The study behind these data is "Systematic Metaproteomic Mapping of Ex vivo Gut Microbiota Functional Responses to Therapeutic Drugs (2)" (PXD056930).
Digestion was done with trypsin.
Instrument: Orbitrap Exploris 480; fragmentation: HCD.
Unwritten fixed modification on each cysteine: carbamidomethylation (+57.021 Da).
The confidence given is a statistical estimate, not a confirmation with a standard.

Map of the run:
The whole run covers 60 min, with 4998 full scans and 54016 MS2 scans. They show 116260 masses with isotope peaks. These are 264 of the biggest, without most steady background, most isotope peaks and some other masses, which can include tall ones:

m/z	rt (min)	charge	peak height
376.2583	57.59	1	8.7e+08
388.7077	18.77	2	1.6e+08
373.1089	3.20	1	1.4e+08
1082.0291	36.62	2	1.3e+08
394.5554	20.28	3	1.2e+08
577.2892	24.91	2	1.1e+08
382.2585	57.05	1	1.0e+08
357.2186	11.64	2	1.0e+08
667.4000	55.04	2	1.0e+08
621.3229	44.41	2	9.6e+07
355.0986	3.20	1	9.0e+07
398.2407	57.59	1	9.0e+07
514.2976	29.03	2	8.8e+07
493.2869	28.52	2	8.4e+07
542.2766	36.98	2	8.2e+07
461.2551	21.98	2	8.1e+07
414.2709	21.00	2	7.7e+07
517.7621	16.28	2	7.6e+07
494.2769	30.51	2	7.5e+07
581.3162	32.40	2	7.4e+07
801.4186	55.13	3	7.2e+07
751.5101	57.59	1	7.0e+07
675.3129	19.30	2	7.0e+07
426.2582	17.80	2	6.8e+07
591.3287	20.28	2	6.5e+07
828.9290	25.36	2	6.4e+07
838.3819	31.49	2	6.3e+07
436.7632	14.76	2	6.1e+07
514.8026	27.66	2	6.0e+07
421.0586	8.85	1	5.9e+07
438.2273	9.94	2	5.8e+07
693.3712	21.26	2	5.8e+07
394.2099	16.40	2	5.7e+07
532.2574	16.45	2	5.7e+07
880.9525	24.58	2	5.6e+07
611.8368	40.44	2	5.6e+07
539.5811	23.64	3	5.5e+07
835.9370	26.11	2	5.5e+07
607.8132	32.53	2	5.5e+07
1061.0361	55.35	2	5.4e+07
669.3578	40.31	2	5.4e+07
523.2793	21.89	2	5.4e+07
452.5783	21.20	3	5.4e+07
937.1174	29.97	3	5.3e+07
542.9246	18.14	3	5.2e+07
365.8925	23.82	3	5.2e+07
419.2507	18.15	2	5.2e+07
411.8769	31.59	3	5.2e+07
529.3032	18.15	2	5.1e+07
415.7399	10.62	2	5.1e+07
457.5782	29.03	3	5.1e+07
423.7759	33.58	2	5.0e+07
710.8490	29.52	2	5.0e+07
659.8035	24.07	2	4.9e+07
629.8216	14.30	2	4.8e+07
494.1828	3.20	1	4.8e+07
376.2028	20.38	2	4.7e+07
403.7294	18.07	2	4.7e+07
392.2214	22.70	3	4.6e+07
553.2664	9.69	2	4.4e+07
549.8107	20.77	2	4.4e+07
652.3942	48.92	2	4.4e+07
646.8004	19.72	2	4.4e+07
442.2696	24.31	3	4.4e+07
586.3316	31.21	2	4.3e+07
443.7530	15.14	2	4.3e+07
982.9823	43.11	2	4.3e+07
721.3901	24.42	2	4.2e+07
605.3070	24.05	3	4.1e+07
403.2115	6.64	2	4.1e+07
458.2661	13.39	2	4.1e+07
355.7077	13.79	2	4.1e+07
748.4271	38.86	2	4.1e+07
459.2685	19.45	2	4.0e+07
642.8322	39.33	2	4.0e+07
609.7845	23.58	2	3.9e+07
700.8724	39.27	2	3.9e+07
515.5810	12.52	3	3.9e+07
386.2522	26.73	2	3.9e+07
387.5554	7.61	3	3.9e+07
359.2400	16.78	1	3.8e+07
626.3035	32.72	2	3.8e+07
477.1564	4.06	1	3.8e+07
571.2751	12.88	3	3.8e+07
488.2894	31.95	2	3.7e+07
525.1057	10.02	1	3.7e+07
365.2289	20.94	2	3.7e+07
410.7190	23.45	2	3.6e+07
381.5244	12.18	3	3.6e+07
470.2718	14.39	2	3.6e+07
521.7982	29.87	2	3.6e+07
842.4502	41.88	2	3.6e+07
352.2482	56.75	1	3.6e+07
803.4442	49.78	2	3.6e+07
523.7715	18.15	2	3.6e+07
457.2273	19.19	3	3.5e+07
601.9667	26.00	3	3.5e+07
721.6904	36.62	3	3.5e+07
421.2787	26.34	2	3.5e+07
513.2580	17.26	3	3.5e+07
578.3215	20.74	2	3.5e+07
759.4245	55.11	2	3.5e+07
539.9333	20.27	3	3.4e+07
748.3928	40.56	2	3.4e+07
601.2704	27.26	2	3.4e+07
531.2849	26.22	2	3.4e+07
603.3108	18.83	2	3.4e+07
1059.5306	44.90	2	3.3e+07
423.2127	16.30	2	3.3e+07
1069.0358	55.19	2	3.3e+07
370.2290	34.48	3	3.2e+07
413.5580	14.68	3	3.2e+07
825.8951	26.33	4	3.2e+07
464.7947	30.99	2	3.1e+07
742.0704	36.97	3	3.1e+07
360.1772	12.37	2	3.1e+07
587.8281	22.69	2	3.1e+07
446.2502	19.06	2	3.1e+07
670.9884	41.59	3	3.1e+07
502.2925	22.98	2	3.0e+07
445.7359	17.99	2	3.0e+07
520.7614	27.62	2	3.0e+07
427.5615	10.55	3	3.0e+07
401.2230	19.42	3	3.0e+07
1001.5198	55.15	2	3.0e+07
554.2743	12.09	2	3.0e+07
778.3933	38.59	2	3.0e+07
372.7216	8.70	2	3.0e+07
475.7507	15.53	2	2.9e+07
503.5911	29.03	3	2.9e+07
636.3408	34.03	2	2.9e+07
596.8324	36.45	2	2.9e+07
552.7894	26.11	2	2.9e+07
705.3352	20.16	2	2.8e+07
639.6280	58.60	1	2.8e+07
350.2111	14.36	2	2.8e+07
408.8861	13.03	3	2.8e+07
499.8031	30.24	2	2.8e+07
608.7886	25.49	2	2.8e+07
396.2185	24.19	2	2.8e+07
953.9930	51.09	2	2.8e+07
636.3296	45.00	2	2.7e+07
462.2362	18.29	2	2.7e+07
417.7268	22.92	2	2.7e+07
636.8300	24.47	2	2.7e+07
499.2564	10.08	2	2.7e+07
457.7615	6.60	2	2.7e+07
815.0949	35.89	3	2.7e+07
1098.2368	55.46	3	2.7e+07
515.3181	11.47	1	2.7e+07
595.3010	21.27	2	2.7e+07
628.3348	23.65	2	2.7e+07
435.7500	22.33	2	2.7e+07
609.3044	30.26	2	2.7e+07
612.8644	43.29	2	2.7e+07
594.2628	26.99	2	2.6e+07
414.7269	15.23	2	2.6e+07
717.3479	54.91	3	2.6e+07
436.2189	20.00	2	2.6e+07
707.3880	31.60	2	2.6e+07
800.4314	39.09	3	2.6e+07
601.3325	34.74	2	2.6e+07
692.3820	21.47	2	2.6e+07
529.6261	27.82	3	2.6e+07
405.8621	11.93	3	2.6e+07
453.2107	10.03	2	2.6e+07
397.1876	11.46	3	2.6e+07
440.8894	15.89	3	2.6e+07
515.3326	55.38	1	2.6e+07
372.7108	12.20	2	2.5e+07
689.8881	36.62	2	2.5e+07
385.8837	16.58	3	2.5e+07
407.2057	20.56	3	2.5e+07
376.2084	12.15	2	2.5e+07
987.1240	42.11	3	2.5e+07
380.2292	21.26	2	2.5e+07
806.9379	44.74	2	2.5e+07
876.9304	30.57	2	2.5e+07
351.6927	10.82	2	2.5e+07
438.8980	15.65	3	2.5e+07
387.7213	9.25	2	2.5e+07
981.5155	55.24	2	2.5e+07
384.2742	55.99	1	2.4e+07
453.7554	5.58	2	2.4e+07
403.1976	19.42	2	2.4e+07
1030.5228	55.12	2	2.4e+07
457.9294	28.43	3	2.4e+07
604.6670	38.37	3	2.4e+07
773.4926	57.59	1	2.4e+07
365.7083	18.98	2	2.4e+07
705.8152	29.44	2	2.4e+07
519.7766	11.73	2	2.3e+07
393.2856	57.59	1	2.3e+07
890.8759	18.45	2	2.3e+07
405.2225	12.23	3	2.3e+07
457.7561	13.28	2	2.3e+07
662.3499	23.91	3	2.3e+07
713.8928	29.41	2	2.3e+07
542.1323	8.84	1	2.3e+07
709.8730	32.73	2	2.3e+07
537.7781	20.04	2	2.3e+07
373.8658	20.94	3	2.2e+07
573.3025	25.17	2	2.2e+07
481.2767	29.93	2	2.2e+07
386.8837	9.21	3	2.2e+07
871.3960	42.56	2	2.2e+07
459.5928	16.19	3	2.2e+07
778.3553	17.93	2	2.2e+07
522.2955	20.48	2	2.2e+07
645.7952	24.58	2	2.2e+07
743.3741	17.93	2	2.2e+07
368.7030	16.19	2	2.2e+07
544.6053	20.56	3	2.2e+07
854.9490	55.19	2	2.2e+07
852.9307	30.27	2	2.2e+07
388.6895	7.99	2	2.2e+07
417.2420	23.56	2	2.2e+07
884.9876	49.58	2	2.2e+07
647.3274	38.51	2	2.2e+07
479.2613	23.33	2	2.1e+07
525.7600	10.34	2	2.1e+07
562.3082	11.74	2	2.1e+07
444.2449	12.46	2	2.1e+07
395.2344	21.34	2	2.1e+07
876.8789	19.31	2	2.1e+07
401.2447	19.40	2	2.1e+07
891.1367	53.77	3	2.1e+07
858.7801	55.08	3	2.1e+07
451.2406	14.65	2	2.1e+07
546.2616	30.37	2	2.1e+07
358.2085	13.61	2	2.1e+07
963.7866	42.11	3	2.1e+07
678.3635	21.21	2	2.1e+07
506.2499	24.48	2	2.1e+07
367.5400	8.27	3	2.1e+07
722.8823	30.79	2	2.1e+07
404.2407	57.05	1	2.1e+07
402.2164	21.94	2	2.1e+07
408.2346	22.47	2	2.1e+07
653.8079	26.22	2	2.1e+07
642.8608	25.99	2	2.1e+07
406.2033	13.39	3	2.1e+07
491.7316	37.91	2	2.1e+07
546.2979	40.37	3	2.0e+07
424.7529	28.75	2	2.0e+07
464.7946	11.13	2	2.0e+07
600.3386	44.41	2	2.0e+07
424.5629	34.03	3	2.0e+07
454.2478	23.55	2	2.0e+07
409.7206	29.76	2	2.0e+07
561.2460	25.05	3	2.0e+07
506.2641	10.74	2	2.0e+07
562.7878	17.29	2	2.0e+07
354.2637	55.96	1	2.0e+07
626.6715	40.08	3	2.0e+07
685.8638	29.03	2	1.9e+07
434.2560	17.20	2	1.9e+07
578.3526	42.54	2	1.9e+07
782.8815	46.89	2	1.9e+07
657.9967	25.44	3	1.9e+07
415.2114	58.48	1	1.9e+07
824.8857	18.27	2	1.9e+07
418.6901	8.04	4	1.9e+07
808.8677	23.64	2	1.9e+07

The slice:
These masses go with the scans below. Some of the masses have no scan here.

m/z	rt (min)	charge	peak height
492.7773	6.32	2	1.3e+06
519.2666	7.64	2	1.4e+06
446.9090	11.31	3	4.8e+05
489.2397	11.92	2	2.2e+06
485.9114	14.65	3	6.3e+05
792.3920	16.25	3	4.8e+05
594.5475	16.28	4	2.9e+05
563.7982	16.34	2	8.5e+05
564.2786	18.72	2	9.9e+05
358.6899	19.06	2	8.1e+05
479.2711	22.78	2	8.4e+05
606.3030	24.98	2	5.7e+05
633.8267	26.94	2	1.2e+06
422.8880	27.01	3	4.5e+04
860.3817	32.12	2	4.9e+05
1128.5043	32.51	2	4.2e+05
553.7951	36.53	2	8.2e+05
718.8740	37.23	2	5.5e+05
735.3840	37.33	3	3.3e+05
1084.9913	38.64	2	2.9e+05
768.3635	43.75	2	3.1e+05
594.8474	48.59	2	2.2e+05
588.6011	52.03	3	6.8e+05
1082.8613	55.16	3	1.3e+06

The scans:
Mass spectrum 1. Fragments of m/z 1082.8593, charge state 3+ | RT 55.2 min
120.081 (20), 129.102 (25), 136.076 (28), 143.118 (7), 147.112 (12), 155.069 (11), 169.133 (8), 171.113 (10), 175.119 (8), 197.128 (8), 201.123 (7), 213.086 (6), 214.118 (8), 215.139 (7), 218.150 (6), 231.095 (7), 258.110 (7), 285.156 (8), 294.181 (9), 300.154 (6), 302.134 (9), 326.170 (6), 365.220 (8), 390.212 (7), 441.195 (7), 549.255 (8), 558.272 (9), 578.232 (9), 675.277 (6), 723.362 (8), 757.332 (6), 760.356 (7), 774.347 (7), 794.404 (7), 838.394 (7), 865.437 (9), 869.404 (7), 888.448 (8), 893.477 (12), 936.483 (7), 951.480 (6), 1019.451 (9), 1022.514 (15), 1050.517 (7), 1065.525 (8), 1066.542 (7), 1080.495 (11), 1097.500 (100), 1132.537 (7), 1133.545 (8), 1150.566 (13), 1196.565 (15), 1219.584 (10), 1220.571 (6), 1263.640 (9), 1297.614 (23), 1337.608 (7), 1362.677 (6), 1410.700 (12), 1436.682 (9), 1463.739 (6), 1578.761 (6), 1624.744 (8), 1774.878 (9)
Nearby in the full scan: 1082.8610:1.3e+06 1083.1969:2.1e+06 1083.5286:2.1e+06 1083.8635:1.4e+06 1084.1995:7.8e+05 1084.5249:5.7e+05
Putative IDs:
  MKQTAEDYLGEAVTEAVITVPAYFNDSQR [0.90]
Peak labels: 1097.500 y9, 136.076 imm. Y, 1297.614 y11, 120.081 imm. F, 1196.565 y10, 1150.566 b22-H2O++, 1410.700 y12, 1080.495 b9, 171.113 int. LG, 302.134 int. TAE, 1436.682 b13, 175.119 y1, 549.255 y9++, 197.128 int. VP, 169.133 int. VP-CO, 258.110 int. GEA, 869.404 b16++, 390.212 y3, 201.123 int. VT, 760.356 b14-H2O++, 215.139 int. IT, 1337.608 b12, 143.118 int. LG-CO, 1066.542 b20-H2O++, 300.154 int. LGE, 1362.677 b25-H2O++

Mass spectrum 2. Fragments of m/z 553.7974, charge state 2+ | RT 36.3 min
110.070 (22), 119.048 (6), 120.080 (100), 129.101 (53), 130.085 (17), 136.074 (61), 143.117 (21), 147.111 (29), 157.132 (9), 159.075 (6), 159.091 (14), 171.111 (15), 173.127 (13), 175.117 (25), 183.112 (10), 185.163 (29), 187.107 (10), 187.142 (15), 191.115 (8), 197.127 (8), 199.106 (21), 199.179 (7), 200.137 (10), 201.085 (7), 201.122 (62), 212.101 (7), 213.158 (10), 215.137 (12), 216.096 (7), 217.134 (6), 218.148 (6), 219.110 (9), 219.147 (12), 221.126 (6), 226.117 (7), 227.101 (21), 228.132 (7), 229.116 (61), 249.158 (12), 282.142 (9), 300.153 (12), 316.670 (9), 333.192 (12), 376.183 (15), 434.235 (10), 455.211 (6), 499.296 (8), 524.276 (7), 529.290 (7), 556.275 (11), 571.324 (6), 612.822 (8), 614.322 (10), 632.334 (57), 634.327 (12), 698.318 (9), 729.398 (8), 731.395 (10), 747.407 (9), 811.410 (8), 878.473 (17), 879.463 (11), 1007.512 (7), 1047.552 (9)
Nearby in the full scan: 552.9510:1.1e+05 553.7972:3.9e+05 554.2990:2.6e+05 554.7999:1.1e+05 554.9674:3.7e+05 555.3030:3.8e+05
Putative IDs:
  VEFVPTTWK [0.99]
Peak labels: 120.080 imm. F, 201.122 a2, 229.116 b2, 632.334 y5, 129.101 y1-H2O, 147.111 y1, 199.106 int. PT, 130.085 y1-NH3, 878.473 y7, 376.183 b3, 171.111 int. PT-CO, 159.091 imm. W, 300.153 int. PTT, 333.192 y2, 731.395 y6, 434.235 y3, 614.322 y5-H2O, 282.142 int. PTT-H2O, 316.670 y5++, 197.127 int. VP, 1007.512 y8

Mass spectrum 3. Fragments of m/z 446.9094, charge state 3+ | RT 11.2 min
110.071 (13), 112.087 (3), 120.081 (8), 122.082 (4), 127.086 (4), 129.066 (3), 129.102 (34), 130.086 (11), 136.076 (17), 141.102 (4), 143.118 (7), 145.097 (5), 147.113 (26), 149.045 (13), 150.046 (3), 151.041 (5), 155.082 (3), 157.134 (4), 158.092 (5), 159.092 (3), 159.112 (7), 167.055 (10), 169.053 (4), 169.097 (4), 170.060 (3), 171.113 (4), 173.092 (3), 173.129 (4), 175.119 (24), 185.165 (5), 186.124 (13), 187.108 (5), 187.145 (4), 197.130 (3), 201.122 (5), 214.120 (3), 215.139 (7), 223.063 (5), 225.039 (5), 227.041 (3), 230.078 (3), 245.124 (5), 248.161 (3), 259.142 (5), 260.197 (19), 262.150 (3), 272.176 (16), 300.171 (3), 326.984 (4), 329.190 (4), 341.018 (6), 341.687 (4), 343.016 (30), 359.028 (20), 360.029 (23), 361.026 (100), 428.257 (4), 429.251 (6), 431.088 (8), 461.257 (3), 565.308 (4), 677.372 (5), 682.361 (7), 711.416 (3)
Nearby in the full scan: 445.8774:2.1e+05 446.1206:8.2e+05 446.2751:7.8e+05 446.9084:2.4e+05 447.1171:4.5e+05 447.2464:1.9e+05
Putative IDs: unidentified

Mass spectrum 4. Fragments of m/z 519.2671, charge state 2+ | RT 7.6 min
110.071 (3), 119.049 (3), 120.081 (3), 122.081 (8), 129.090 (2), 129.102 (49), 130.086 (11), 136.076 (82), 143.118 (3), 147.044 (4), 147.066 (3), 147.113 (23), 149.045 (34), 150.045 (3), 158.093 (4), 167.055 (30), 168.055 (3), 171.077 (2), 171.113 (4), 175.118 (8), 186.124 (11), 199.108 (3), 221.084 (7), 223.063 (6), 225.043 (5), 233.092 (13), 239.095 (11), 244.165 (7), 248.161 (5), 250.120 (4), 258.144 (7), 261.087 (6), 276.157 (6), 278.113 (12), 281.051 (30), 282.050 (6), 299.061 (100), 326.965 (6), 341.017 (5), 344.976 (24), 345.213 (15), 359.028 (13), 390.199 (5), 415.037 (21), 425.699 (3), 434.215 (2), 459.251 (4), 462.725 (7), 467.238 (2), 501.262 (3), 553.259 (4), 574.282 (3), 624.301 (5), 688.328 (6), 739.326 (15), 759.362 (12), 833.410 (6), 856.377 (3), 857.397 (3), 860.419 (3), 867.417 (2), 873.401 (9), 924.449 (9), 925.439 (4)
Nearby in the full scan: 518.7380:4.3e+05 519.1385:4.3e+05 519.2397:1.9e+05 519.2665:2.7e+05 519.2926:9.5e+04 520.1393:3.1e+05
Putative IDs:
  LGKDAYNEK [0.99]
Peak labels: 136.076 imm. Y, 129.102 y1-H2O, 147.113 y1, 739.326 y6, 130.086 y1-NH3, 873.401 b8-H2O, 924.449 y8, 462.725 y8++, 258.144 y2-H2O, 276.157 y2, 624.301 y5, 390.199 y3, 553.259 y4, 171.113 b2, 425.699 y7-NH3++, 199.108 b4-NH3++, 143.118 a2, 434.215 y7++, 867.417 y7
Another precursor seems to contribute: YNANDNPTK (2+), giving 248.161 y2, 278.113 b2, 345.213 y3, 574.282 y5, 688.328 y6, 759.362 y7

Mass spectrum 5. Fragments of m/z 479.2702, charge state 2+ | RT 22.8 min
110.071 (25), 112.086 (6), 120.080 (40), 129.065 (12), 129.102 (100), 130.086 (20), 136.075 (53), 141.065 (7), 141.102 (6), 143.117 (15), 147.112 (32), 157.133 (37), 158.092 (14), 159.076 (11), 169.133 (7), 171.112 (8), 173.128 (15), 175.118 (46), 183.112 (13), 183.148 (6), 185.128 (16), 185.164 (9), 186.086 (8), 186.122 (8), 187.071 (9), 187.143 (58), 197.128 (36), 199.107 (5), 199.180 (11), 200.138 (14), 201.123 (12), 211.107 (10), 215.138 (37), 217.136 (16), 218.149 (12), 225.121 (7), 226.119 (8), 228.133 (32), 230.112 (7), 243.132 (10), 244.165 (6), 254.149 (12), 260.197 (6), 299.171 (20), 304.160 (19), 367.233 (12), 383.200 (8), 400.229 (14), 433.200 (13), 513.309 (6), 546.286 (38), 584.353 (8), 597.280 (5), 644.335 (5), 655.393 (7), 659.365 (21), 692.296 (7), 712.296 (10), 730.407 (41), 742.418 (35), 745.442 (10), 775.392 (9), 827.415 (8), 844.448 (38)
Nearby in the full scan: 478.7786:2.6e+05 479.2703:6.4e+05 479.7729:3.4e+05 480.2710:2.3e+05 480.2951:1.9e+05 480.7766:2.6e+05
Putative IDs:
  INALIEER [0.99]
Peak labels: 175.118 y1, 730.407 y6, 844.448 y7, 546.286 y4, 228.133 b2, 659.365 y5, 299.171 b3, 304.160 y2, 200.138 a2, 158.092 y1-NH3, 433.200 y3, 211.107 b2-NH3, 827.415 y7-NH3, 112.086 imm. R-NH3

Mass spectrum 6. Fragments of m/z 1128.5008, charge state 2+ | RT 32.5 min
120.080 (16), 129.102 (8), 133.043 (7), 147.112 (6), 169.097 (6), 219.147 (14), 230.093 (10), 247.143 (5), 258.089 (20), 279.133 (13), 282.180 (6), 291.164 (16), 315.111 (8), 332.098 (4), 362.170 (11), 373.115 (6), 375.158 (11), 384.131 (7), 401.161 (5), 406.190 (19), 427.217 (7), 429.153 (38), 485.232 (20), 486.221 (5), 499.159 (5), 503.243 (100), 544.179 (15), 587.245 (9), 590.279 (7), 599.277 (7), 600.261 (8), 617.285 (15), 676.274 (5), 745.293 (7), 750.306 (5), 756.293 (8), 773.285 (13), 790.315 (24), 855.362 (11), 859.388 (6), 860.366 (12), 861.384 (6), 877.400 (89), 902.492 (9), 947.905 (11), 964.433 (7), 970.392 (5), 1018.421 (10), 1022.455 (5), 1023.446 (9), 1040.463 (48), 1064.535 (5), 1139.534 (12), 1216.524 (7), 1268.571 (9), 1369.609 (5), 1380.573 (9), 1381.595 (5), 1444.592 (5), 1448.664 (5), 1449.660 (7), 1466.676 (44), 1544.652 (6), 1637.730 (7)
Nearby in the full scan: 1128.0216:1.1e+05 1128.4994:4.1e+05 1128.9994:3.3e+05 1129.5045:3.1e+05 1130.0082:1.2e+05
Putative IDs:
  FVDPCGNPTEVYPYNPN[Deamidated]GSK [0.99]
Peak labels: 503.243 y5, 877.400 y8, 1040.463 y9, 1466.676 y13, 429.153 int. PCGN, 790.315 b7, 258.089 int. PC, 485.232 y5-H2O, 406.190 y4, 291.164 y3, 120.080 imm. F, 617.285 y6, 219.147 a2, 773.285 b7-NH3, 860.366 y8-NH3, 1139.534 y10, 362.170 b3, 947.905 y17++, 230.093 int. PC-CO, 1268.571 y11, 587.245 int. PYNPN[Deamidated], 1023.446 y9-NH3, 315.111 int. PCG, 129.102 y1-H2O, 600.261 y6-NH3, 599.277 y6-H2O, 1216.524 b11, 1449.660 y13-NH3, 590.279 int. PTEVY, 1637.730 y15, 427.217 int. PTEV, 133.043 imm. C(cam), 859.388 y8-H2O, 373.115 int. DPC, 147.112 y1, 970.392 b9-H2O, 1369.609 y12, 1448.664 y13-H2O, 1022.455 y9-H2O, 676.274 b6, 486.221 y5-NH3, 247.143 b2, 332.098 int. CGN

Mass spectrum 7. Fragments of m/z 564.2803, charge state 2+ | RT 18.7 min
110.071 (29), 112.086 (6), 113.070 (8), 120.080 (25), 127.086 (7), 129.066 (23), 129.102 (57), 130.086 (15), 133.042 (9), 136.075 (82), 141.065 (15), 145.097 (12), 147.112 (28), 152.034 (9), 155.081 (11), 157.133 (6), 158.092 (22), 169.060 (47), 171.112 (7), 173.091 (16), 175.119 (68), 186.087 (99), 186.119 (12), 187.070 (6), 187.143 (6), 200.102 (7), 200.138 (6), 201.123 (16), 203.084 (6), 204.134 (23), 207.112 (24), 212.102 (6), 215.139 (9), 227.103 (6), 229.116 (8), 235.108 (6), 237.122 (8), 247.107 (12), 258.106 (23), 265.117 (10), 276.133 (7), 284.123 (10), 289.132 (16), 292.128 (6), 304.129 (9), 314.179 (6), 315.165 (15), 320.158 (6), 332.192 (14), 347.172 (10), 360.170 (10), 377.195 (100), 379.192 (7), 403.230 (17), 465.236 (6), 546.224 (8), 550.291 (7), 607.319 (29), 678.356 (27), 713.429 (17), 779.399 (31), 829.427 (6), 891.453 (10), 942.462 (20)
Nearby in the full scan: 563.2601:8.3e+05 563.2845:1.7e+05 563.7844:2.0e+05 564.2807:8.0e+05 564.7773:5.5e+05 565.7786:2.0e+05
Putative IDs:
  GQYTAGFAQGK [0.99]
Peak labels: 186.087 b2, 136.075 imm. Y, 129.102 y1-H2O, 169.060 b2-NH3, 779.399 y8, 607.319 y6, 147.112 y1, 678.356 y7, 120.080 imm. F, 204.134 y2, 129.066 int. AG, 158.092 a2, 942.462 y9, 403.230 y4, 173.091 int. TA, 315.165 y3-NH3, 130.086 y1-NH3, 332.192 y3, 247.107 int. YT-H2O, 145.097 int. TA-CO, 155.081 int. TA-H2O, 265.117 int. YT, 347.172 int. FAQ, 237.122 int. YT-CO, 276.133 int. AGF, 200.102 int. AQ, 550.291 y5, 314.179 y3-H2O, 292.128 int. QY

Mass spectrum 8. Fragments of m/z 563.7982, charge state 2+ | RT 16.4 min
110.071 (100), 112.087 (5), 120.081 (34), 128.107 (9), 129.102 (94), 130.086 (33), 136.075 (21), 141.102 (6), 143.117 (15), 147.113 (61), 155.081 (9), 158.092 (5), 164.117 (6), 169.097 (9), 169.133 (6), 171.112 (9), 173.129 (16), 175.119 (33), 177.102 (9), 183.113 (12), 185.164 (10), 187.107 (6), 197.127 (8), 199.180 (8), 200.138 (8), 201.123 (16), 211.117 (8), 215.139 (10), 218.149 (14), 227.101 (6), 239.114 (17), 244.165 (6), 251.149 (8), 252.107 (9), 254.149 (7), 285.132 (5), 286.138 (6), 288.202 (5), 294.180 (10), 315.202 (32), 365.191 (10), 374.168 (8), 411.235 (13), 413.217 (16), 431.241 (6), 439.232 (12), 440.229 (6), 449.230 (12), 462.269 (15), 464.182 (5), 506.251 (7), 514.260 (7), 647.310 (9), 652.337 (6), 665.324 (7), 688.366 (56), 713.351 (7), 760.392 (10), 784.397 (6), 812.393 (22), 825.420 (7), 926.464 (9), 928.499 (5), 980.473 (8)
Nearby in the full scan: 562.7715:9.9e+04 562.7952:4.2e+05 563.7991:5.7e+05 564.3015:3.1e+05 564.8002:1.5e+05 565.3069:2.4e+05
Putative IDs:
  VTTHPEFPAK [0.99]
Peak labels: 110.071 imm. H, 129.102 y1-H2O, 147.113 y1, 688.366 y6, 120.081 imm. F, 130.086 y1-NH3, 315.202 y3, 812.393 b7, 239.114 int. TH, 201.123 b2, 413.217 y7++, 173.129 a2, 462.269 y4, 218.149 y2, 411.235 a4, 439.232 b4, 183.113 b2-H2O, 926.464 y8, 169.097 int. PA, 647.310 b6-H2O, 211.117 int. TH-CO, 980.473 b9, 200.138 y2-H2O, 374.168 int. PEF, 514.260 y9++, 665.324 b6, 825.420 y7, 141.102 int. PA-CO, 227.101 int. PE, 784.397 a7

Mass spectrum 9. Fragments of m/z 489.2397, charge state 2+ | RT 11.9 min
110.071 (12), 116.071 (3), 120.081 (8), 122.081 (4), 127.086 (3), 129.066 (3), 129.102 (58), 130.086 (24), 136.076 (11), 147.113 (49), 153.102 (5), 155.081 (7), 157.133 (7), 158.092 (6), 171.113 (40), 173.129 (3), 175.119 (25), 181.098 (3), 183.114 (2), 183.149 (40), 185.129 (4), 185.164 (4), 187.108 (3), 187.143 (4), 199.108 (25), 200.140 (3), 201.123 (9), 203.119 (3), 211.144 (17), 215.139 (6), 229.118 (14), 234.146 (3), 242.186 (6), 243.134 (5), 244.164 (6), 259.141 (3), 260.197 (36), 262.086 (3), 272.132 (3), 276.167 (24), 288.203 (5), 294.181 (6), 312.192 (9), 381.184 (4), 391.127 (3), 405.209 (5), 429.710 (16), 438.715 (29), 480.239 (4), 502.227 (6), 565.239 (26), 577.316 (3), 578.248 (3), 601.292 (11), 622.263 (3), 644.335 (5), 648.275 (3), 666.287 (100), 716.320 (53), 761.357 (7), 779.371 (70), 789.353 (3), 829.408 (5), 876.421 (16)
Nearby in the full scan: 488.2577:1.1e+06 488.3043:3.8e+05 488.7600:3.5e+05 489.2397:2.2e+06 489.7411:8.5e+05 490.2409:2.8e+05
Putative IDs:
  TPLTCETR [0.99]
Peak labels: 666.287 y5, 779.371 y6, 183.149 int. PL-CO, 171.113 a2, 438.715 y7++, 565.239 y4, 175.119 y1, 199.108 b2, 276.167 y2, 211.144 int. PL, 876.421 y7, 429.710 y7-H2O++, 312.192 b3, 761.357 y6-H2O, 215.139 int. LT, 158.092 y1-NH3, 294.181 b3-H2O, 405.209 y3, 381.184 y6-H2O++, 187.143 int. LT-CO, 259.141 y2-NH3, 181.098 b2-H2O, 391.127 int. TCE, 648.275 y5-H2O, 262.086 int. TC

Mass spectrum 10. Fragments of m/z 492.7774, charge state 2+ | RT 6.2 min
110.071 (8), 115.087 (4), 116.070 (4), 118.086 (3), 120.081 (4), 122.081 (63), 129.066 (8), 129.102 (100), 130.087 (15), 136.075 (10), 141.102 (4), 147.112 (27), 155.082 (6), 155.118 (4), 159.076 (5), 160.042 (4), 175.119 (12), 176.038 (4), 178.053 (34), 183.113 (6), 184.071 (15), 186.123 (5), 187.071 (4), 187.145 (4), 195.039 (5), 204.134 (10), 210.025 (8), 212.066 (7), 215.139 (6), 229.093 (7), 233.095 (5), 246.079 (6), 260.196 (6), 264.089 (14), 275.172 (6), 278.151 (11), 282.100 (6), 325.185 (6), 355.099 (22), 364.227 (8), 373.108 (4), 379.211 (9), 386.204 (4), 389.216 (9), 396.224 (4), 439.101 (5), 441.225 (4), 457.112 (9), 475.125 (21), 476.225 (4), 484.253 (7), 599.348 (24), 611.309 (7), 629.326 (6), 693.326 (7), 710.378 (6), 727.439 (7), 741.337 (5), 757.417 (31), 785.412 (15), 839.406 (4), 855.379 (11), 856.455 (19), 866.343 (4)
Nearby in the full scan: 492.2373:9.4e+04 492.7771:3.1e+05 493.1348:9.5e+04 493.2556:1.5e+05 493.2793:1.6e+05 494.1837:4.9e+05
Putative IDs:
  KAGEPLNAGK [0.99]
Peak labels: 129.102 y1-H2O, 147.112 y1, 599.348 y6, 856.455 y9, 130.087 y1-NH3, 785.412 y8, 204.134 y2, 389.216 y4, 183.113 b2-NH3, 710.378 b7, 275.172 y3, 186.123 y2-H2O, 386.204 b4

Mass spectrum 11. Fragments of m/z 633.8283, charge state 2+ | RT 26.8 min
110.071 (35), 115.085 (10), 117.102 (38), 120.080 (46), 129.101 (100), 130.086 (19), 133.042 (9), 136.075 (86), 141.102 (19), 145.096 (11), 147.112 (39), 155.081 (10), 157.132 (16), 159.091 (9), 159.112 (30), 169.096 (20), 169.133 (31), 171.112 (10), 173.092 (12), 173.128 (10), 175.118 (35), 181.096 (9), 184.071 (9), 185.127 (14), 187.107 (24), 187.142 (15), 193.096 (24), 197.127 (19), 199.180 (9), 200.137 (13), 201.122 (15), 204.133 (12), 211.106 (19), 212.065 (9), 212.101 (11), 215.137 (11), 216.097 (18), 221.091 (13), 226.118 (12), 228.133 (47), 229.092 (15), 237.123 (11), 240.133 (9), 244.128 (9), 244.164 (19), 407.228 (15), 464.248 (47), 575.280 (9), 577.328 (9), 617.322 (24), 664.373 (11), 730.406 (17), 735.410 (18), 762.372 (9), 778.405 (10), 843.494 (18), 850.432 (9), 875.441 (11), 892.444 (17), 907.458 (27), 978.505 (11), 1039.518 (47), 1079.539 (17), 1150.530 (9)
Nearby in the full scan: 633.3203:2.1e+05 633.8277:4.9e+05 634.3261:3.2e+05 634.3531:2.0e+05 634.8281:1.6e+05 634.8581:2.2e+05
Putative IDs:
  VQFNNSIGPYK [0.99]
Peak labels: 129.101 y1-H2O, 136.075 imm. Y, 228.133 b2, 464.248 y4, 1039.518 y9, 120.080 imm. F, 147.112 y1, 130.086 y1-NH3, 211.106 b2-NH3, 892.444 y8, 407.228 y3, 200.137 a2, 778.405 y7, 575.280 y10-H2O++, 1150.530 y10-NH3, 577.328 y5

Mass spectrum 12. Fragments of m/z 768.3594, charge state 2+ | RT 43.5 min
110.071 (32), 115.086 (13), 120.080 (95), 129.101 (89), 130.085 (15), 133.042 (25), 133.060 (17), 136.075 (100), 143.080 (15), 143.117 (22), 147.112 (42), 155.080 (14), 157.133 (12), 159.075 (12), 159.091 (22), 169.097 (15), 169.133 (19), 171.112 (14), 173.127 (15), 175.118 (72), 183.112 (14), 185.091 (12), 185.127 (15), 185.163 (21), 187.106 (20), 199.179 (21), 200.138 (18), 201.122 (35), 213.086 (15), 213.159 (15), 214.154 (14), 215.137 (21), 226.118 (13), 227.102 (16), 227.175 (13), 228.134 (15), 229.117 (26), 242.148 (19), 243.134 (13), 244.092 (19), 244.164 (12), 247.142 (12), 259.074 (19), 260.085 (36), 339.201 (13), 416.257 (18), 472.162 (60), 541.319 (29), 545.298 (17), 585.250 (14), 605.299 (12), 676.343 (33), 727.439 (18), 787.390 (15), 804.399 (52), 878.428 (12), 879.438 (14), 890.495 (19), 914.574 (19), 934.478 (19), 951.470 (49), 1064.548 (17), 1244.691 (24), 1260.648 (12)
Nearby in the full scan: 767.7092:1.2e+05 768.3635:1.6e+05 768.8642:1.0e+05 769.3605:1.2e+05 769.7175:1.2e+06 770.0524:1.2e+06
Putative IDs:
  [Gln->pyro-Glu]-QTSGDLFQMEQIR [0.99]
Peak labels: 120.080 imm. F, 175.118 y1, 472.162 b5, 804.399 y6, 951.470 y7, 260.085 int. SGD, 676.343 y5, 416.257 y3, 545.298 y4, 1064.548 y8, 213.086 b2, 585.250 b6, 185.091 a2

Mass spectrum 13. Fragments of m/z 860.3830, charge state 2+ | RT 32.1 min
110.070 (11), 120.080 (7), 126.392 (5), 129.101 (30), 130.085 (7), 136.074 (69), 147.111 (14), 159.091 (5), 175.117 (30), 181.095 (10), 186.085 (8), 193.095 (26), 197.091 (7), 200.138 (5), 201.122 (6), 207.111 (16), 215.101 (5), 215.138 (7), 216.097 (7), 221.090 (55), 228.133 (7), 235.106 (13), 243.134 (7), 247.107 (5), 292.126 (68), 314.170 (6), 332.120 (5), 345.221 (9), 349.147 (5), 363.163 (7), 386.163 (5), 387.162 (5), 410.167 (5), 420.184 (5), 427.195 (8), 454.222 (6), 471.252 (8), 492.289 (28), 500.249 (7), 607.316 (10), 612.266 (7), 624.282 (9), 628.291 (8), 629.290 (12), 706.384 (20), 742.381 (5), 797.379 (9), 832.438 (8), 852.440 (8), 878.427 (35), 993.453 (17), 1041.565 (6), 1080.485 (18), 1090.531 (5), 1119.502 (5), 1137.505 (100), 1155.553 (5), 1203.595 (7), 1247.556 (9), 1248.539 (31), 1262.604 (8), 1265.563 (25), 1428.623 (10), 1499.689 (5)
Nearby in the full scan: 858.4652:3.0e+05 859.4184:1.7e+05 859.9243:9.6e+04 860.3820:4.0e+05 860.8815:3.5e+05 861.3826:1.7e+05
Putative IDs:
  GYAYQGSDGDVDFAVR [0.99]
Peak labels: 1137.505 y11, 136.074 imm. Y, 292.126 b3, 221.090 b2, 878.427 y8, 1248.539 y12-NH3, 175.117 y1, 492.289 y4, 193.095 a2, 1265.563 y12, 706.384 y6, 1080.485 y10, 993.453 y9, 207.111 int. YA-CO, 235.106 int. YA, 1428.623 y13, 607.316 y5, 624.282 y12-H2O++, 345.221 y3, 1247.556 y12-H2O, 186.085 int. QG, 363.163 int. AYQ, 120.080 imm. F, 1119.502 y11-H2O, 215.101 int. DV, 420.184 int. AYQG, 349.147 int. YQG

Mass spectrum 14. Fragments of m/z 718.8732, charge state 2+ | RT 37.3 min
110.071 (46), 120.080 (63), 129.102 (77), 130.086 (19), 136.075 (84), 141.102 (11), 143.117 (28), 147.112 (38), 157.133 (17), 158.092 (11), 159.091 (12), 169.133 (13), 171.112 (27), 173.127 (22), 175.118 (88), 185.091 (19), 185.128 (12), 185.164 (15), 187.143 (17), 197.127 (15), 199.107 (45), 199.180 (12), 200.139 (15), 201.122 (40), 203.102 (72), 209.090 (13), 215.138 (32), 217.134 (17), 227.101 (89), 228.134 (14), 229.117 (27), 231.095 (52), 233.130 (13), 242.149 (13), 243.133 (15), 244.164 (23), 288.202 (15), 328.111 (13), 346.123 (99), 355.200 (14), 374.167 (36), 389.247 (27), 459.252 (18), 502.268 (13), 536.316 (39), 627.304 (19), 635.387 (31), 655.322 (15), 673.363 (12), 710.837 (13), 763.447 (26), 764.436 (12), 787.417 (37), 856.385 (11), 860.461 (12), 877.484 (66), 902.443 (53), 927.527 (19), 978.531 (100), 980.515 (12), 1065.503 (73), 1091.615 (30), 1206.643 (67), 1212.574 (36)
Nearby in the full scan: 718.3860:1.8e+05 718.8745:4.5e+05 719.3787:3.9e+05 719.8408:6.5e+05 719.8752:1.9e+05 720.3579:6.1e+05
Putative IDs:
  TEDLTNQVFTIR [0.99]
Peak labels: 978.531 y8, 346.123 b3, 175.118 y1, 203.102 a2, 1206.643 y10, 877.484 y7, 120.080 imm. F, 231.095 b2, 536.316 y4, 635.387 y5, 1091.615 y9, 389.247 y3, 763.447 y6, 288.202 y2, 328.111 b3-H2O, 860.461 y7-NH3, 158.092 y1-NH3

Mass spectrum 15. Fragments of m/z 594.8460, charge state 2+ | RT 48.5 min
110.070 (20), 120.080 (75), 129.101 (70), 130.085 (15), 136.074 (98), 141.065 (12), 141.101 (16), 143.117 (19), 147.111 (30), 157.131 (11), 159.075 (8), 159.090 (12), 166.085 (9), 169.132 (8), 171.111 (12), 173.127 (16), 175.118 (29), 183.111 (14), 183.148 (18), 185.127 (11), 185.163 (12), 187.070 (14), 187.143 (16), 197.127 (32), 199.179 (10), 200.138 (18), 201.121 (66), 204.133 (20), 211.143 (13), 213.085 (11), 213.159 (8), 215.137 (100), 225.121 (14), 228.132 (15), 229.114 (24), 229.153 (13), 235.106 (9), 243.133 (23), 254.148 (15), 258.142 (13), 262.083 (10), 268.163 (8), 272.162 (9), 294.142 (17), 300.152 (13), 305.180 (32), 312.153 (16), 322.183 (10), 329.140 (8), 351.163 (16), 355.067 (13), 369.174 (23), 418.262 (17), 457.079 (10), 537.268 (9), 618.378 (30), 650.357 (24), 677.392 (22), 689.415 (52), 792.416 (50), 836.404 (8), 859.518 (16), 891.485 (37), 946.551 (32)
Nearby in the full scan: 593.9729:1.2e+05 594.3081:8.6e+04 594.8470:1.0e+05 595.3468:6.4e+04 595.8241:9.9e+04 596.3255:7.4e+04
Putative IDs:
  ELSGLASLLTGK [0.99]
Peak labels: 215.137 a2, 129.101 y1-H2O, 689.415 y7, 305.180 y3, 946.551 y10, 147.111 y1, 618.378 y6, 369.174 b4-H2O, 243.133 b2, 204.133 y2, 418.262 y4, 859.518 y9, 312.153 b3-H2O, 130.085 y1-NH3, 225.121 b2-H2O, 258.142 int. LSG

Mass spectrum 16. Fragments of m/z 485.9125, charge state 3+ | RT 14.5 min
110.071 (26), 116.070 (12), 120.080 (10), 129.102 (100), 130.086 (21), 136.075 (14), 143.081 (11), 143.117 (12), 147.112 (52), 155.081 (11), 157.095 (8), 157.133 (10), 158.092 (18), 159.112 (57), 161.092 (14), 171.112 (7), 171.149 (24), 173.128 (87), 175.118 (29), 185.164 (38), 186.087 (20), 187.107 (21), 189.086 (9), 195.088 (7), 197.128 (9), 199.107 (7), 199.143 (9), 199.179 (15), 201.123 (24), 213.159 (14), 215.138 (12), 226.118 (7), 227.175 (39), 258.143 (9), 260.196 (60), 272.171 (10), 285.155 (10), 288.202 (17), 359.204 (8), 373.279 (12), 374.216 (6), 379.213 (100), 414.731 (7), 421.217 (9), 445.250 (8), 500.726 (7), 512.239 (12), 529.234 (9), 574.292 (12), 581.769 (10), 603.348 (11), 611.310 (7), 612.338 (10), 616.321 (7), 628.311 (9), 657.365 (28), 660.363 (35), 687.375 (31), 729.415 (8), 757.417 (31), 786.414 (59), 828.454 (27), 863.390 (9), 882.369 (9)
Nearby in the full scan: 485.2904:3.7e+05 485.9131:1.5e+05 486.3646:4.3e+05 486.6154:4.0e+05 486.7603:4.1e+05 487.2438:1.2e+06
Putative IDs:
  TVVVGHCAEEVQK [0.90]
Peak labels: 129.102 y1-H2O, 173.128 a2, 147.112 y1, 110.071 imm. H, 201.123 b2, 130.086 y1-NH3, 258.143 y2-NH3, 529.234 y9++, 863.390 y7, 628.311 y11++, 500.726 y8++

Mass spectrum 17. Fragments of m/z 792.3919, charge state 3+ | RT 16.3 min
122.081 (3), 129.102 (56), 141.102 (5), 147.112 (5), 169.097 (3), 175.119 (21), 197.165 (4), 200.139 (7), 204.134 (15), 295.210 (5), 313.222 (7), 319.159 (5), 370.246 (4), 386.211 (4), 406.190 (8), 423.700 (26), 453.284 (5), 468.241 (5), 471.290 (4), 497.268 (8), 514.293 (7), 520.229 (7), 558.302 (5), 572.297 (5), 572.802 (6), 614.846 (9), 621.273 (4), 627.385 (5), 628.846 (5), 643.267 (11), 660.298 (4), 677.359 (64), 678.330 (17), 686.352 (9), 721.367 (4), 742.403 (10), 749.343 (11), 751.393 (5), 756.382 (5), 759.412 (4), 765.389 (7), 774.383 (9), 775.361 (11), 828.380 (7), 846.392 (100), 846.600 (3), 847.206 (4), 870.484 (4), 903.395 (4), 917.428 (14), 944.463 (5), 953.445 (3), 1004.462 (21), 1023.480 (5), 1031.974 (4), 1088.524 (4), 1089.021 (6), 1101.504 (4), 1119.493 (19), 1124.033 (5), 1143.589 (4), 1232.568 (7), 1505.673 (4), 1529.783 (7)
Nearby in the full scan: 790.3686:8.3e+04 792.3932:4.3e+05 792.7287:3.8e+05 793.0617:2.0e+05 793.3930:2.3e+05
Putative IDs:
  KALGTGVDKSGEIDSAPAGTNSDGK [0.99]
Peak labels: 846.392 y9, 677.359 b14-H2O++, 129.102 y1-H2O, 423.700 y9++, 1004.462 y11, 1119.493 y12, 204.134 y2, 917.428 y10, 749.343 y8, 742.403 b8, 686.352 b14++, 406.190 y4, 313.222 b3, 520.229 y5, 828.380 y9-H2O, 1232.568 y13, 765.389 b16++, 200.139 b2, 1529.783 b16, 572.802 b12++ 13C, 1089.021 y23++ 13C, 756.382 b16-H2O++, 141.102 int. AP-CO, 627.385 b7, 319.159 y3, 453.284 b5-H2O, 1124.033 y24++, 147.112 y1, 628.846 b13++, 295.210 b3-H2O, 572.297 b12++, 1023.480 y22-NH3++, 370.246 b4, 1031.974 y22++, 621.273 y6, 870.484 b9, 1088.524 y23++, 660.298 y7-H2O, 1505.673 y16, 1143.589 b12, 471.290 b5, 721.367 b15-NH3++, 169.097 int. AP

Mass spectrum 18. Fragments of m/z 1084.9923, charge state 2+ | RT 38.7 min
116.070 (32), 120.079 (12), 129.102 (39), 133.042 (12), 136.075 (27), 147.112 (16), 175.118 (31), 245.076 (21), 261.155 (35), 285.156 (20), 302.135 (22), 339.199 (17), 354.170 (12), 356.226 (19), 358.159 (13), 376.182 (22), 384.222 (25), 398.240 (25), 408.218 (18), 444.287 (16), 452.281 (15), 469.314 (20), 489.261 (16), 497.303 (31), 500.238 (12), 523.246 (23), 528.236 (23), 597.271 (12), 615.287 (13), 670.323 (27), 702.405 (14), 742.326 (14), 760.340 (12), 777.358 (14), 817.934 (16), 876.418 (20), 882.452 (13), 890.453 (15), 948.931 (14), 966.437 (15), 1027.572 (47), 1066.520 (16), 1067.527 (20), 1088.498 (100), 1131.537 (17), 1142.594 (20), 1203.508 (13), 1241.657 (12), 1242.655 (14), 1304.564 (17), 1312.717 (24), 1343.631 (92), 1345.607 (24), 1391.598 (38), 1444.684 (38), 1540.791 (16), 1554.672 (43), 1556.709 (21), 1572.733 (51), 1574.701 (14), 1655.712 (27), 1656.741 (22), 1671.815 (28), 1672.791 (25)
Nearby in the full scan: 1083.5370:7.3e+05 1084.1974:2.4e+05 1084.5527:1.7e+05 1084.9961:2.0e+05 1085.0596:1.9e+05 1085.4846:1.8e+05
Putative IDs:
  GVDELTYSTDPDVEADVMGR [0.90]
Peak labels: 1088.498 y10, 1554.672 y14, 129.102 a2, 1391.598 y13, 175.118 y1, 1655.712 y15, 136.075 imm. Y, 876.418 y8, 1304.564 y12, 966.437 b9, 777.358 y7, 1574.701 b15-H2O, 1203.508 y11, 615.287 b6, 358.159 int. DEL, 760.340 b7-H2O

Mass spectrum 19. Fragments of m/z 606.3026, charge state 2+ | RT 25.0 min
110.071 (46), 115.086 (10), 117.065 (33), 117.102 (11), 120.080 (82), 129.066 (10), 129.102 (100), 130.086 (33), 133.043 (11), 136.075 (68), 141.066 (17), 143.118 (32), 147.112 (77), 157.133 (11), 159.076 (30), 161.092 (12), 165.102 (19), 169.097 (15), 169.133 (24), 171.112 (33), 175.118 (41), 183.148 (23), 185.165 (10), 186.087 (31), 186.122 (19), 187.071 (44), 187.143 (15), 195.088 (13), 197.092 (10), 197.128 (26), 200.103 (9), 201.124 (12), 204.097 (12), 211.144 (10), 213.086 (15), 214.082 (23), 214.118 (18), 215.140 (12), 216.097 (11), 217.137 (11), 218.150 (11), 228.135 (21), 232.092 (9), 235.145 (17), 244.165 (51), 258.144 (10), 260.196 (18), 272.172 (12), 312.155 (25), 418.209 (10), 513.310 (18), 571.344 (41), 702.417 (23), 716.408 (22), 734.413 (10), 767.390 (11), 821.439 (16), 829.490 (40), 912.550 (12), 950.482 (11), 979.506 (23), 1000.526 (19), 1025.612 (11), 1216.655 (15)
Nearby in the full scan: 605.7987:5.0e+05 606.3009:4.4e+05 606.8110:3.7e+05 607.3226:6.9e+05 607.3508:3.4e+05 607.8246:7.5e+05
Putative IDs: unassigned

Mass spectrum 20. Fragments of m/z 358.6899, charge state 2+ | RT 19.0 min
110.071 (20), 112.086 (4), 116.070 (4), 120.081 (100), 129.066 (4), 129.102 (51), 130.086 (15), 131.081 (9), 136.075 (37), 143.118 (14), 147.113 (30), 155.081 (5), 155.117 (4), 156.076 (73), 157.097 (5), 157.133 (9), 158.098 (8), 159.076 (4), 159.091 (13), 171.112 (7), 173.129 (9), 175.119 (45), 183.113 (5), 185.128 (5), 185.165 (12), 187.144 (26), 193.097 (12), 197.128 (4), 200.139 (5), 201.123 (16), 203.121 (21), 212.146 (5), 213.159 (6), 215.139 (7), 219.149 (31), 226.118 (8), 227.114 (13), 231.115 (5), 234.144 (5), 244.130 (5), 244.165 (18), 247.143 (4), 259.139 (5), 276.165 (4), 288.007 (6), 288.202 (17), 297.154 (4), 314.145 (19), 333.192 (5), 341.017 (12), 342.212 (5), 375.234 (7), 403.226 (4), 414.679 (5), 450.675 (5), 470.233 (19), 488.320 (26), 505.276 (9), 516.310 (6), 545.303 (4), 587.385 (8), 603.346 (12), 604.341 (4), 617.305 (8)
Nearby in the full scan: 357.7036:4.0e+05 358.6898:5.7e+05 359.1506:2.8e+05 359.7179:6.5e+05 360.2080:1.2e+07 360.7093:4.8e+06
Putative IDs:
  VFGVSAH [0.95]
Peak labels: 120.081 imm. F, 156.076 y1, 219.149 a2, 110.071 imm. H, 470.233 y5, 314.145 y3, 227.114 y2, 226.118 int. GVS-H2O, 617.305 y6, 244.130 int. GVS, 247.143 b2

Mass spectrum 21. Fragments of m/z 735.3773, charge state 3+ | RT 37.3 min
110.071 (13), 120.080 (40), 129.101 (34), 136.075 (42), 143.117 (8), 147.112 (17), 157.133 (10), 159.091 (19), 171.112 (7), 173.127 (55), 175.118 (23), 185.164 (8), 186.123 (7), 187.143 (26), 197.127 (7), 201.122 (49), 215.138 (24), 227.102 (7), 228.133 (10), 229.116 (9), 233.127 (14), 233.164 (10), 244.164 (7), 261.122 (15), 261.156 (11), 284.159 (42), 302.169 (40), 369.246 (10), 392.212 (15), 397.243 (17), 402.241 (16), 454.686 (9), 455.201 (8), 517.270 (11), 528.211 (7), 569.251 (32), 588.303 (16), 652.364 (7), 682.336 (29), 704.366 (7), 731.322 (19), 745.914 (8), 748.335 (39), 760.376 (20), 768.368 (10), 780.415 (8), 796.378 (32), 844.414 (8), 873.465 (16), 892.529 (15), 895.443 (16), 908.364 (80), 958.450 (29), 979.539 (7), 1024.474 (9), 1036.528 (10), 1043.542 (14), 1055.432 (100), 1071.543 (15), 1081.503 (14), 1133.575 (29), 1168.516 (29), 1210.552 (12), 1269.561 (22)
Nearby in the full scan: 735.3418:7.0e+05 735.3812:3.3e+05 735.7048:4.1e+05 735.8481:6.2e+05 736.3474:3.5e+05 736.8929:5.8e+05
Putative IDs:
  SRQETEINLPYITADATGPK [0.99]
Peak labels: 284.159 y3-NH3, 136.075 imm. Y, 129.101 y1-H2O, 1133.575 y11, 958.450 b8, 760.376 y8, 731.322 b6, 147.112 y1, 588.303 y6, 873.465 y9, 402.241 y4, 1071.543 b9, 1043.542 a9, 228.133 y5-H2O++, 1036.528 y10, 844.414 b7, 244.164 y2

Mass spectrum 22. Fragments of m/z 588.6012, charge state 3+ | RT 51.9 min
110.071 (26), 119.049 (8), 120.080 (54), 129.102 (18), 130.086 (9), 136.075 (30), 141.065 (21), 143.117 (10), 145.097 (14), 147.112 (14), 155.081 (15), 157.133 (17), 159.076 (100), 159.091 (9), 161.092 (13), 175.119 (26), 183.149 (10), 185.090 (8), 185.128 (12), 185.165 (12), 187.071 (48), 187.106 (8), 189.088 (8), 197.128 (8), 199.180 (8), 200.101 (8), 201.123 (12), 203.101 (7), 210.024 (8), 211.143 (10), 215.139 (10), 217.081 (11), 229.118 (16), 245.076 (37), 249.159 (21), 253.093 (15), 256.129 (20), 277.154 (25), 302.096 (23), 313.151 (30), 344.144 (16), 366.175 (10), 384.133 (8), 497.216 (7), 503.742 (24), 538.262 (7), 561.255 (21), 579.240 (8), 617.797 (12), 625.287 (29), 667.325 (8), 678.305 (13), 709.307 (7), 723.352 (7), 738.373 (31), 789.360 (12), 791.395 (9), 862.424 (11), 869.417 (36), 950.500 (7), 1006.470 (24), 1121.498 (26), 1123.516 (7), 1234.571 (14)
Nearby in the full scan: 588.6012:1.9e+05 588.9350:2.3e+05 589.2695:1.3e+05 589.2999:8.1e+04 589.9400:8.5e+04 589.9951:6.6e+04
Putative IDs:
  DADEVIDHMLSYAER [0.99]
Peak labels: 159.076 a2, 187.071 b2, 245.076 int. DE, 869.417 y7, 738.373 y6, 313.151 y5++, 136.075 imm. Y, 625.287 y5, 1121.498 y9, 110.071 imm. H, 175.119 y1, 1006.470 y8, 503.742 y8++, 302.096 b3, 561.255 y9++, 344.144 int. DEV, 229.118 int. EV, 253.093 int. DH, 1234.571 y10, 617.797 y10++, 201.123 int. LS, 789.360 y13++, 217.081 int. DE-CO, 366.175 int. IDH, 384.133 int. DHM, 667.325 y11++, 538.262 y4, 497.216 int. IDHM, 723.352 y12-NH3++

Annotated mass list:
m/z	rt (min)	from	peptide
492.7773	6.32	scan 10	KAGEPLNAGK
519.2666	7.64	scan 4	LGKDAYNEK
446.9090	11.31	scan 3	unlabelled
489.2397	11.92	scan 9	TPLTCETR
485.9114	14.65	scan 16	TVVVGHCAEEVQK
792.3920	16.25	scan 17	KALGTGVDKSGEIDSAPAGTNSDGK
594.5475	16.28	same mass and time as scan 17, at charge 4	KALGTGVDKSGEIDSAPAGTNSDGK
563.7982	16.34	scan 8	VTTHPEFPAK
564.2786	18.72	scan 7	GQYTAGFAQGK
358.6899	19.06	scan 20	VFGVSAH
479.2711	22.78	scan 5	INALIEER
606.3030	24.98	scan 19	unlabelled
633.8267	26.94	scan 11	VQFNNSIGPYK
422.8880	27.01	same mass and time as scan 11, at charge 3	VQFNNSIGPYK
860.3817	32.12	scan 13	GYAYQGSDGDVDFAVR
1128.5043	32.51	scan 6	FVDPCGNPTEVYPYNPN[Deamidated]GSK
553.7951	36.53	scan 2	VEFVPTTWK
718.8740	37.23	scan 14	TEDLTNQVFTIR
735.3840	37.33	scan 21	SRQETEINLPYITADATGPK
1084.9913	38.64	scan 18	GVDELTYSTDPDVEADVMGR
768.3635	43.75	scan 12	[Gln->pyro-Glu]-QTSGDLFQMEQIR
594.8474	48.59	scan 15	ELSGLASLLTGK
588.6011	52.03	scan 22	DADEVIDHMLSYAER
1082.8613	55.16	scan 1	MKQTAEDYLGEAVTEAVITVPAYFNDSQR